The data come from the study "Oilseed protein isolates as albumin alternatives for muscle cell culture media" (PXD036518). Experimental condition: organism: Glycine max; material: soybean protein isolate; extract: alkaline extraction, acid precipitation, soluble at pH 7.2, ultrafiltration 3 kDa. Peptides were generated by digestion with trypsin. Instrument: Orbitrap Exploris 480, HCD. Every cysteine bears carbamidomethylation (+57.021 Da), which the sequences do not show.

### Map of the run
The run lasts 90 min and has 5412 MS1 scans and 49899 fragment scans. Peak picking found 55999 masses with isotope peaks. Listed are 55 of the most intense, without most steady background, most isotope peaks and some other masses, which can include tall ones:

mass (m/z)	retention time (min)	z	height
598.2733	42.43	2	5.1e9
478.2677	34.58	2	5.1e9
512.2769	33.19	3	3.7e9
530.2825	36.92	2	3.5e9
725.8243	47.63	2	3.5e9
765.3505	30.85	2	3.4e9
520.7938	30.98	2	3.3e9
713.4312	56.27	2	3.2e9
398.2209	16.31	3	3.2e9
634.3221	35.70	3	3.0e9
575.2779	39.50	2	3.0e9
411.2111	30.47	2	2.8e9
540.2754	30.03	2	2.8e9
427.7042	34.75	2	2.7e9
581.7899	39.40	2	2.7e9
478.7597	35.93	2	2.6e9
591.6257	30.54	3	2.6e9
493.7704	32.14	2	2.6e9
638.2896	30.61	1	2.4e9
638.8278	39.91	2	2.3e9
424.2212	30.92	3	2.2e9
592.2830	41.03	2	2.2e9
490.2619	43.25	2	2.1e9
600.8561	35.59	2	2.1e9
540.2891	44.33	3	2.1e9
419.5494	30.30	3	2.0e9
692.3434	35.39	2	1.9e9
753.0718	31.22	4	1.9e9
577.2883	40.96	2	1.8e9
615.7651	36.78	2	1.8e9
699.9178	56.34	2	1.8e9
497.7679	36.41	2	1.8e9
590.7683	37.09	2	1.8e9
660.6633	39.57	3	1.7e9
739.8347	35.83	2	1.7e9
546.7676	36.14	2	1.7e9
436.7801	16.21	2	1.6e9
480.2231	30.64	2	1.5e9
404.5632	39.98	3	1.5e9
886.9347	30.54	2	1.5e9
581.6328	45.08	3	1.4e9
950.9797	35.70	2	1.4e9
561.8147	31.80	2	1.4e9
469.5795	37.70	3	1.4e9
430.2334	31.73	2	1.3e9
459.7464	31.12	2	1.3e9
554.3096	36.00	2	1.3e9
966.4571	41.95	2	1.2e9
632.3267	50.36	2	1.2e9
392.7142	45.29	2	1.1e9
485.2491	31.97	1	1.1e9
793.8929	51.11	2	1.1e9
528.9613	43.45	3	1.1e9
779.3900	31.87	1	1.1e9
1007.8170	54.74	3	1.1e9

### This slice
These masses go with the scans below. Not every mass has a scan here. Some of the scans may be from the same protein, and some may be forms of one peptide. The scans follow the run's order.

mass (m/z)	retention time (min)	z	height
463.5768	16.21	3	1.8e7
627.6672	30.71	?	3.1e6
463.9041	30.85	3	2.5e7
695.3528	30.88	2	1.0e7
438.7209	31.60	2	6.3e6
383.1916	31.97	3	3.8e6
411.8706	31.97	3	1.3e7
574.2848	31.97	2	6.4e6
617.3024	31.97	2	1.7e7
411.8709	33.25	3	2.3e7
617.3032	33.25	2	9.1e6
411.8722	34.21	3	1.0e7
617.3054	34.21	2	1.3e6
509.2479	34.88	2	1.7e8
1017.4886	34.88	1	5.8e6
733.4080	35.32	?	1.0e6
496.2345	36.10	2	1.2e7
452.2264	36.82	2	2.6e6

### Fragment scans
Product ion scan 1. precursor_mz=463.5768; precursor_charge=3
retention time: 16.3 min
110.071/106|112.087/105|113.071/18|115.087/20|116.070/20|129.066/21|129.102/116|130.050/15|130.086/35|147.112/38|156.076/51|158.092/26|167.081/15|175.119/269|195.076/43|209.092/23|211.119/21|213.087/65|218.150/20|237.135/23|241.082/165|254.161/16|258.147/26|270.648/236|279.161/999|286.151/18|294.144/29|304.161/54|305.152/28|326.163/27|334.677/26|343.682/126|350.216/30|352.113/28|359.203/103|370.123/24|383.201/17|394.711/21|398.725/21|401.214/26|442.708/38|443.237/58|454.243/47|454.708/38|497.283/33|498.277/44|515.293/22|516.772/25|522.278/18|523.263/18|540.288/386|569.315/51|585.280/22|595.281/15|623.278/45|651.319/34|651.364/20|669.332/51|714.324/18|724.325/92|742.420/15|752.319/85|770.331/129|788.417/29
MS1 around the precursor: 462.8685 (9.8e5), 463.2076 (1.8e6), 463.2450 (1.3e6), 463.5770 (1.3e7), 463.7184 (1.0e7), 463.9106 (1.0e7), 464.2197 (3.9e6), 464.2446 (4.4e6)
Assignments:
  110.071 imm. H
  112.087 imm. R-17
  113.071 b2-18^2+
  158.092 y1-17
  175.119 y1
  394.711 y6^2+
  454.243 b4
  516.772 y8^2+
  651.364 y5
  788.417 y6
Plausible peptides:
- NKNPFHFNSKR: fairly confident, 90%

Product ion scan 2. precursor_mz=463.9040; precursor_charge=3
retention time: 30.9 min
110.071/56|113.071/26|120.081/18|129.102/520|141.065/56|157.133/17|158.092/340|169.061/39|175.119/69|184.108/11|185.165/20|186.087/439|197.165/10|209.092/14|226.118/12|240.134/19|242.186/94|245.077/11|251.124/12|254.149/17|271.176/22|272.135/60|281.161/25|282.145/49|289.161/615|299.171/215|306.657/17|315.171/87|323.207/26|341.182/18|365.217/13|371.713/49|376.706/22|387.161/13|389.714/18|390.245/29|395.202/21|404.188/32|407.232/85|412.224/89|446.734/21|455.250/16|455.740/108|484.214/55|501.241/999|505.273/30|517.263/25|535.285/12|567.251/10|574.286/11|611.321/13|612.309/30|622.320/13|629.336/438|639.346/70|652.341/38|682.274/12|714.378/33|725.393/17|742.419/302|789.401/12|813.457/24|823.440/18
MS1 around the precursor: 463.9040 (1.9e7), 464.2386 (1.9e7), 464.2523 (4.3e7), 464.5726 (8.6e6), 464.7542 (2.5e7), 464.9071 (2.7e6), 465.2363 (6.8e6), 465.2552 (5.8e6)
Relative to scan 1, this peptide measures about 0.98 Da heavier. Recurring here: that scan's y1. Shifted by that mass, divided by the ion's charge: scan 1's y5 to 652.341, y6 to 789.401, y6^2+ to 395.202, y8^2+ to 517.263.
Assignments:
  110.071 imm. H
  113.071 b2-18^2+
  120.081 imm. F
  158.092 y1-17
  175.119 y1
  226.118 b2-17
  390.245 y3
  395.202 y6^2+
  505.273 y4
  517.263 y8^2+
  574.286 y9^2+
  652.341 y5
  789.401 y6
Plausible peptides:
- NKNPFHFN[Deamidated]SKR: fairly confident, 85%

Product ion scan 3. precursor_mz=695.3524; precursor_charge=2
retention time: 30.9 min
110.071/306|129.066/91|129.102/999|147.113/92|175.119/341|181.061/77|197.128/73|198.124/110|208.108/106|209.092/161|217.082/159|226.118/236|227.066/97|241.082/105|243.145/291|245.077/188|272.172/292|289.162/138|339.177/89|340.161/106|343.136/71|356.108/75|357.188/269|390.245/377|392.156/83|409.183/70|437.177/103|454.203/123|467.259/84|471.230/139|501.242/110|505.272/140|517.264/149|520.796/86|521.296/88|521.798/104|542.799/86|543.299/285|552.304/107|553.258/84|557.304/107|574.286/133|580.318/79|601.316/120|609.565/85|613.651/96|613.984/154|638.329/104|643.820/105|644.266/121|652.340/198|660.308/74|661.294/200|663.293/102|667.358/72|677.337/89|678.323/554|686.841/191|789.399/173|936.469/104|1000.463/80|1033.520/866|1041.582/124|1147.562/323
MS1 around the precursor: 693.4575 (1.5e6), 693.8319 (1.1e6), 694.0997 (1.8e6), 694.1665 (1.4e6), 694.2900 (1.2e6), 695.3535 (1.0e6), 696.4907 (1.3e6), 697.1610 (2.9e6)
The same neutral mass as scan 2, at another charge and at about the same time. Shared peaks include that scan's y1, y3, y4, y5, y6, y8^2+ and y9^2+.
Assignments:
  110.071 imm. H
  175.119 y1
  226.118 b2-17
  243.145 b2
  339.177 b3-18
  340.161 b3-17
  357.188 b3
  390.245 y3
  505.272 y4
  517.264 y8^2+
  574.286 y9^2+
  638.329 y10^2+
  652.340 y5
  686.841 precursor-17^2+
  789.399 y6
  936.469 y7
  1000.463 b8
  1033.520 y8
  1147.562 y9
Plausible peptides:
- NKNPFHFN[Deamidated]SKR: confident, 99%

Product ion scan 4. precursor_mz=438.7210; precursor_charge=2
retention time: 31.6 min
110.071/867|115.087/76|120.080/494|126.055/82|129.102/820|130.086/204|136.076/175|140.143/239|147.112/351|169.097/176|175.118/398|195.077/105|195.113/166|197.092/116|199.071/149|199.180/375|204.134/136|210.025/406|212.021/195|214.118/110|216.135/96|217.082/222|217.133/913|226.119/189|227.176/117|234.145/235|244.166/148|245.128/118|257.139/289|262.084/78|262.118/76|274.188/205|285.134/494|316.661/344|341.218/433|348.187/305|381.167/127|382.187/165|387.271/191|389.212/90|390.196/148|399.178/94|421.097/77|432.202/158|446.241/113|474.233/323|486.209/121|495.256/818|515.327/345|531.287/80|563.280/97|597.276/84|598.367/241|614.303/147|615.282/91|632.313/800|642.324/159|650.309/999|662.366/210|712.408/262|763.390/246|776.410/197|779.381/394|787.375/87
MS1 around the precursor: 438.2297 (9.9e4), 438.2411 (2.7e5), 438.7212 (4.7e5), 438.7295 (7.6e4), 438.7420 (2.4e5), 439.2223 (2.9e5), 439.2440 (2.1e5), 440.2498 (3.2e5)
Assignments:
  110.071 imm. H
  120.080 imm. F
  129.102 y1-18
  130.086 y1-17
  147.112 y1
  216.135 y2-18
  217.133 a2
  234.145 y2
  245.128 b2
  316.661 y5^2+
  348.187 y3
  382.187 b3
  390.196 y6^2+
  399.178 int HFN
  432.202 int FHF
  486.209 int HFNS
  495.256 y4
  614.303 y5-18
  615.282 y5-17
  632.313 y5
  779.381 y6
Plausible peptides:
- PFHFNSK: confident, 99%

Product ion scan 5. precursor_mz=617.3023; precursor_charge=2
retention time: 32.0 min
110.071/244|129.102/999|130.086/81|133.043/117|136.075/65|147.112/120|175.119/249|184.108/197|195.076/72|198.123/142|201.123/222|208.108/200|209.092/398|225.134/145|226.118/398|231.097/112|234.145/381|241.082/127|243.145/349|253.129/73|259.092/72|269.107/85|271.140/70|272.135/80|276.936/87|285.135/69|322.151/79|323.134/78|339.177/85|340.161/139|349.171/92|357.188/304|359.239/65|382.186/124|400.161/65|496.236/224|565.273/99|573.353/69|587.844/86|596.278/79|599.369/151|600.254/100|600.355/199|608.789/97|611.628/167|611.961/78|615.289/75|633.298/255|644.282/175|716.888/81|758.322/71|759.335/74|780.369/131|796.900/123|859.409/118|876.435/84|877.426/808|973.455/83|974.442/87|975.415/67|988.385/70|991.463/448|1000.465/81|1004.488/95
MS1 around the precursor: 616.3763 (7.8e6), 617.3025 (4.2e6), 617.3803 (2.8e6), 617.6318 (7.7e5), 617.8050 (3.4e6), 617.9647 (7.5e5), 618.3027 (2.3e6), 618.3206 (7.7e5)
Compared with scan 2, this peptide measures about 156.10 Da lighter. Moved by the same mass: scan 2's y3 to 234.145 (y2 here), y4 to 349.171 (y3 here), y5 to 496.236 (y4 here), y6 to 633.298 (y5 here).
Assignments:
  110.071 imm. H
  129.102 y1-18
  130.086 y1-17
  147.112 y1
  225.134 b2-18
  226.118 b2-17
  234.145 y2
  243.145 b2
  285.135 int FH
  339.177 b3-18
  340.161 b3-17
  349.171 y3
  357.188 b3
  382.186 int PFH
  400.161 int HFN[Deamidated]
  496.236 y4
  608.789 precursor-17^2+
  615.289 y5-18
  633.298 y5
  644.282 int PFHFN[Deamidated]
  780.369 y6
  859.409 y7-18
  877.426 y7
  973.455 y8-18
  974.442 y8-17
  991.463 y8
  1000.465 b8
Plausible peptides:
- NKNPFHFN[Deamidated]SK: confident, 99%

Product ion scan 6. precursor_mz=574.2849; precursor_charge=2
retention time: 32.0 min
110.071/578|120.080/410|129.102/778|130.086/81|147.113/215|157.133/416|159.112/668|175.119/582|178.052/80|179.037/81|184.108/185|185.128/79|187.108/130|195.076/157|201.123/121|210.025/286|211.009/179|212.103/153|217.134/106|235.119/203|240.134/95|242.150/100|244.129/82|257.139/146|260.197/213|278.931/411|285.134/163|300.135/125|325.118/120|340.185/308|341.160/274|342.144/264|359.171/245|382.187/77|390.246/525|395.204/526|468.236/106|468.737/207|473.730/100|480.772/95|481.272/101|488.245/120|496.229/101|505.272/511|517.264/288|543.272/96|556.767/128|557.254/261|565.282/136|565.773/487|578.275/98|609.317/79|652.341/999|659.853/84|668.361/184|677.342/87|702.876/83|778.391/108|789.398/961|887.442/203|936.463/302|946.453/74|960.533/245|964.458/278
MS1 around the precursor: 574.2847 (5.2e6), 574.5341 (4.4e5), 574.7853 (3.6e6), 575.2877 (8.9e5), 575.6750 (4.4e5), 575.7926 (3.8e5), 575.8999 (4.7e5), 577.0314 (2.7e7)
Compared with scan 2, the neutral mass is about 242.13 Da lighter. Shared peaks include scan 2's y1, y3, y4, y5, y6, y6^2+ and y8^2+.
Assignments:
  110.071 imm. H
  120.080 imm. F
  175.119 y1
  184.108 a2
  195.076 b2-17
  212.103 b2
  257.139 int FH-28
  285.134 int FH
  341.160 b3-18
  342.144 b3-17
  359.171 b3
  382.187 int PFH
  390.246 y3
  395.204 y6^2+
  468.236 a4
  468.737 y7^2+
  488.245 y4-17
  496.229 b4
  505.272 y4
  517.264 y8^2+
  565.282 precursor-18^2+
  565.773 precursor-17^2+
  652.341 y5
  789.398 y6
  936.463 y7
Plausible peptides:
- NPFHFN[Deamidated]SKR: confident, 99%

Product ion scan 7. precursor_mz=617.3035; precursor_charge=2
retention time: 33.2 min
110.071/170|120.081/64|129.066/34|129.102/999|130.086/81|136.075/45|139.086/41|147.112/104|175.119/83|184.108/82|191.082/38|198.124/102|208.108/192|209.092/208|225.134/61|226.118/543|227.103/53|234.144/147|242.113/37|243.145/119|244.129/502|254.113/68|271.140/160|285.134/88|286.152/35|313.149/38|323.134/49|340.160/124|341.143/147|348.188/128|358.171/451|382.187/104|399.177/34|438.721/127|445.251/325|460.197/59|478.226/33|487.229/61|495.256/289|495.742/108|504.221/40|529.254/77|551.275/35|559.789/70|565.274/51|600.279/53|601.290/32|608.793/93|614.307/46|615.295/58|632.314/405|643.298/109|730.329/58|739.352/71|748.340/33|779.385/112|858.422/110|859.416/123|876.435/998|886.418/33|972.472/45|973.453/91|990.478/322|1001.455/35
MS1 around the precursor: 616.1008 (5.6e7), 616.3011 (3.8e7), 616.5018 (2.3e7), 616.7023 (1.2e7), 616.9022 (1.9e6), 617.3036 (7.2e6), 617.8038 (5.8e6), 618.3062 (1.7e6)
Compared with scan 4, the neutral mass is about 357.16 Da heavier. Recurring here: scan 4's y1, y2, y3, y4, y5 and y6. Shifted by that mass: that scan's b3 to 739.352 (b6 here).
Assignments:
  110.071 imm. H
  120.081 imm. F
  129.102 y1-18
  130.086 y1-17
  147.112 y1
  226.118 b2-18
  227.103 b2-17
  234.144 y2
  243.145 int KN
  244.129 b2
  285.134 int FH
  340.160 b3-18
  341.143 b3-17
  348.188 y3
  358.171 b3
  382.187 int PFH
  399.177 int HFN
  438.721 y7^2+
  478.226 y4-17
  487.229 y8-17^2+
  495.256 y4
  495.742 y8^2+
  529.254 int PFHF
  551.275 y9-17^2+
  559.789 y9^2+
  608.793 precursor-17^2+
  614.307 y5-18
  632.314 y5
  643.298 int PFHFN
  730.329 int PFHFNS
  739.352 b6
  779.385 y6
  858.422 y7-18
  859.416 y7-17
  876.435 y7
  886.418 b7
  972.472 y8-18
  973.453 y8-17
  990.478 y8
Plausible peptides:
- N[Deamidated]KNPFHFNSK: confident, 99%

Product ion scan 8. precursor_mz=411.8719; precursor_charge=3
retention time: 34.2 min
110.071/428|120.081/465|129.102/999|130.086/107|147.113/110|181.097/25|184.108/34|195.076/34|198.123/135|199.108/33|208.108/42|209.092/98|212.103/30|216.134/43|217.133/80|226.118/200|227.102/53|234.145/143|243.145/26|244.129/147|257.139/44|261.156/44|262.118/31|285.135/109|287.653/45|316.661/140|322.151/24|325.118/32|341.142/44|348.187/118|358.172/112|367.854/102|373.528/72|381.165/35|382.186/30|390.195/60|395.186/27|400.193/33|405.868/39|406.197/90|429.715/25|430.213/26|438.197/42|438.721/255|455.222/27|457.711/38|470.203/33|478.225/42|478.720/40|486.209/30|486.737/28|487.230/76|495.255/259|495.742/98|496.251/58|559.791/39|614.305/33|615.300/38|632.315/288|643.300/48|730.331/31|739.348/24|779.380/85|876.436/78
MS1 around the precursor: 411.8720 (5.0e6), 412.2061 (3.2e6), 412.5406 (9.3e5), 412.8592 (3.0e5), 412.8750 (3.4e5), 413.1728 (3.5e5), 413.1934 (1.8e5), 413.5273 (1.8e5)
The same neutral mass as scan 7, at another charge. Recurring here: that scan's y3, y4, y5, y6, y7, y7^2+, y8^2+ and y9^2+.
Assignments:
  110.071 imm. H
  120.081 imm. F
  129.102 y1-18
  130.086 y1-17
  147.113 y1
  184.108 int NP-28
  212.103 int NP
  216.134 a2
  226.118 b2-18
  227.102 b2-17
  234.145 y2
  243.145 int KN
  244.129 b2
  257.139 int FH-28
  262.118 int FN
  285.135 int FH
  316.661 y5^2+
  341.142 b3-17
  348.187 y3
  358.172 b3
  373.528 y9^3+
  382.186 int PFH
  390.195 y6^2+
  405.868 precursor-18^3+
  406.197 precursor-17^3+
  429.715 y7-18^2+
  430.213 y7-18^2+ isotope
  438.197 b4-17
  438.721 y7^2+
  455.222 b4
  478.225 y4-17
  486.209 int HFNS
  486.737 y8-18^2+
  487.230 y8-17^2+
  495.255 y4
  495.742 y8^2+
  559.791 y9^2+
  614.305 y5-18
  632.315 y5
  643.300 int PFHFN
  730.331 int PFHFNS
  739.348 b6
  779.380 y6
  876.436 y7
Plausible peptides:
- N[Deamidated]KNPFHFNSK: confident, 99%

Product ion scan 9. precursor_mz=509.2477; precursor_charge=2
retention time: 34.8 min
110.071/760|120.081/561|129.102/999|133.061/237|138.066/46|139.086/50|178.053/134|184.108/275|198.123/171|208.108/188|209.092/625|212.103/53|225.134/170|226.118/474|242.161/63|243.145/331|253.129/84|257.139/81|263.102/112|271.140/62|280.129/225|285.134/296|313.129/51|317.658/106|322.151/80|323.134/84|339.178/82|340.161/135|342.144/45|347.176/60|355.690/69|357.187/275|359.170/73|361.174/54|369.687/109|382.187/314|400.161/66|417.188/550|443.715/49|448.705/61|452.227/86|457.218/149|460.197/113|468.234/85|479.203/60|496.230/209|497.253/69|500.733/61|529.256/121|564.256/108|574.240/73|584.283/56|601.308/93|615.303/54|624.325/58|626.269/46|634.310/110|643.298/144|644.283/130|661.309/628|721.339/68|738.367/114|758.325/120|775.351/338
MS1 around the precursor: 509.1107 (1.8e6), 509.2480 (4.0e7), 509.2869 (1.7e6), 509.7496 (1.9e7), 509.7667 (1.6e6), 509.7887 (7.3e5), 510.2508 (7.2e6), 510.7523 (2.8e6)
Relative to scan 5, this peptide measures about 216.11 Da lighter. Recurring here: that scan's b2 and b3. Shifted by that mass: scan 5's y3 to 133.061 (y1 here), y4 to 280.129 (y2 here), y5 to 417.188 (y3 here), y6 to 564.256 (y4 here), y7 to 661.309 (y5 here).
Assignments:
  110.071 imm. H
  120.081 imm. F
  133.061 y1
  184.108 int NP-28
  212.103 int NP
  225.134 b2-18
  226.118 b2-17
  243.145 b2
  257.139 int FH-28
  263.102 y2-17
  280.129 y2
  285.134 int FH
  339.178 b3-18
  340.161 b3-17
  357.187 b3
  359.170 int NPF
  361.174 b6-17^2+
  369.687 b6^2+
  382.187 int PFH
  400.161 y3-17
  417.188 y3
  443.715 y7-17^2+
  452.227 y7^2+
  496.230 int NPFH
  500.733 precursor-17^2+
  529.256 int PFHF
  564.256 y4
  584.283 b5-17
  601.308 b5
  644.283 y5-17
  661.309 y5
  721.339 b6-17
  738.367 b6
  758.325 y6-17
  775.351 y6
Plausible peptides:
- NKNPFHFN: confident, 99%

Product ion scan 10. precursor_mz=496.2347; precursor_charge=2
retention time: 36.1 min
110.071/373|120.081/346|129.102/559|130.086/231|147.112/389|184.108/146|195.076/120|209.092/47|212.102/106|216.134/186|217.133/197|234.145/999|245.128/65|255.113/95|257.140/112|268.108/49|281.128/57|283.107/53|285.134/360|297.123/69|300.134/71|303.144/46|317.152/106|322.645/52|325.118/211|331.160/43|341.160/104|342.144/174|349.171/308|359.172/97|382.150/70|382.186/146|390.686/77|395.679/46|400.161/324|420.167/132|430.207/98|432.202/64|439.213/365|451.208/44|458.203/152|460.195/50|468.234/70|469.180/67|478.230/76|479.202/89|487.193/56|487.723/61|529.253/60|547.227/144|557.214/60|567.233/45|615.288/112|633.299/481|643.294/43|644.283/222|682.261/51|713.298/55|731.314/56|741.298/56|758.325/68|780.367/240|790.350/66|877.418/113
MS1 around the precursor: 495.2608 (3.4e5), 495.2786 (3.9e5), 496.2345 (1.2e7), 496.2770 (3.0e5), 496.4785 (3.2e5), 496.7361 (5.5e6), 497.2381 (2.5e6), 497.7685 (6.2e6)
Against scan 6, the neutral mass is about 156.10 Da lighter. The peaks in common include scan 6's b2 and b3. Shifted by that mass, divided by the ion's charge: that scan's y3 to 234.145 (y2 here), y4 to 349.171 (y3 here), y6 to 633.299 (y5 here), y6^2+ to 317.152 (y5^2+ here), y7 to 780.367 (y6 here).
Assignments:
  110.071 imm. H
  120.081 imm. F
  129.102 y1-18
  130.086 y1-17
  147.112 y1
  184.108 a2
  195.076 b2-17
  212.102 b2
  216.134 y2-18
  217.133 int PF-28
  234.145 y2
  245.128 int PF
  257.140 int FH-28
  285.134 int FH
  317.152 y5^2+
  331.160 y3-18
  341.160 b3-18
  342.144 b3-17
  349.171 y3
  359.172 b3
  382.186 int PFH
  390.686 y6^2+
  400.161 int HFN[Deamidated]
  430.207 y7-18^2+
  432.202 int FHF
  439.213 y7^2+
  478.230 y4-18
  479.202 b4-17
  487.193 int HFN[Deamidated]S
  487.723 precursor-17^2+
  529.253 int PFHF
  547.227 int FHFN[Deamidated]
  615.288 y5-18
  633.299 y5
  643.294 b5
  644.283 int PFHFN[Deamidated]
  731.314 int PFHFN[Deamidated]S
  741.298 b6-17
  758.325 b6
  780.367 y6
  877.418 y7
Plausible peptides:
- NPFHFN[Deamidated]SK: confident, 99%

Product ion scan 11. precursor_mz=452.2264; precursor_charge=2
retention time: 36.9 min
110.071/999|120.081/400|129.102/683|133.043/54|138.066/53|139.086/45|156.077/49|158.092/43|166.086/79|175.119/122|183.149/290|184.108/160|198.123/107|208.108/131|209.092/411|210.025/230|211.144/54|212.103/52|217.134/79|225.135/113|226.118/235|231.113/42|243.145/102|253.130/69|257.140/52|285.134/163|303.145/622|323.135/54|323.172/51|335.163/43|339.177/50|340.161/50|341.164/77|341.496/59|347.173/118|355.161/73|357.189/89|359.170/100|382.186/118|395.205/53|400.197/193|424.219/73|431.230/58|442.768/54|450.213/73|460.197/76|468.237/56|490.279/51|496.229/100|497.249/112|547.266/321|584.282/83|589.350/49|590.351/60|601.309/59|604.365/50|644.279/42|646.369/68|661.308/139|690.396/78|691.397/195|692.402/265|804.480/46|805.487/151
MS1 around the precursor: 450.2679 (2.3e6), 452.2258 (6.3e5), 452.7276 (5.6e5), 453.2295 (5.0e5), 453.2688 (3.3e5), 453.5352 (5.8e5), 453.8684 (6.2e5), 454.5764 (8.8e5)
Relative to scan 9, this peptide measures about 114.04 Da lighter. Shared peaks include that scan's b2, b3 and b5. Shifted by that mass: that scan's y2 to 166.086 (y1 here), y3 to 303.145 (y2 here), y4 to 450.213 (y3 here), y5 to 547.266 (y4 here), y6 to 661.308 (y5 here).
Assignments:
  110.071 imm. H
  120.081 imm. F
  166.086 y1
  225.135 b2-18
  226.118 b2-17
  243.145 b2
  285.134 y2-18
  303.145 y2
  339.177 b3-18
  340.161 b3-17
  357.189 b3
  359.170 int NPF
  382.186 int PFH
  395.205 y6^2+
  450.213 y3
  496.229 int NPFH
  547.266 y4
  584.282 b5-17
  601.309 b5
  644.279 y5-17
  661.308 y5
Plausible peptides:
- NKNPFHF: confident, 99%

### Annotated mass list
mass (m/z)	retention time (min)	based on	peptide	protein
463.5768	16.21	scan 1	NKNPFHFNSKR	CG-1
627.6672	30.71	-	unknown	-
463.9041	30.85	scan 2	NKNPFHFN[Deamidated]SKR	CG-1
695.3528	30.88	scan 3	NKNPFHFN[Deamidated]SKR	CG-1
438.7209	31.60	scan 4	PFHFNSK	CG-1
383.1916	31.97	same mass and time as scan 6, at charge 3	NPFHFN[Deamidated]SKR	CG-1
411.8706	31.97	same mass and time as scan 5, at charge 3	NKNPFHFN[Deamidated]SK	CG-1
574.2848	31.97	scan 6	NPFHFN[Deamidated]SKR	CG-1
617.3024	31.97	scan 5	NKNPFHFN[Deamidated]SK	CG-1
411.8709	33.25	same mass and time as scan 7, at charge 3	N[Deamidated]KNPFHFNSK	CG-1
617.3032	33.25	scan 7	N[Deamidated]KNPFHFNSK	CG-1
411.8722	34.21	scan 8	N[Deamidated]KNPFHFNSK	CG-1
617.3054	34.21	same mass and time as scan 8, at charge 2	N[Deamidated]KNPFHFNSK	CG-1
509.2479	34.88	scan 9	NKNPFHFN	CG-1
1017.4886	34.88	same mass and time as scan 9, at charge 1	NKNPFHFN	CG-1
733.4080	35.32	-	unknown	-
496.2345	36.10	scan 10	NPFHFN[Deamidated]SK	CG-1
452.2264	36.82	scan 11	NKNPFHF	CG-1

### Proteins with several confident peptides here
- Scans 1, 2, 3, 4, 5, 6, 7, 8, 9, 10 and 11: 7 peptides of Beta-conglycinin alpha' subunit (CG-1, P11827). These scans cover residues 208-218 of its 621 residues.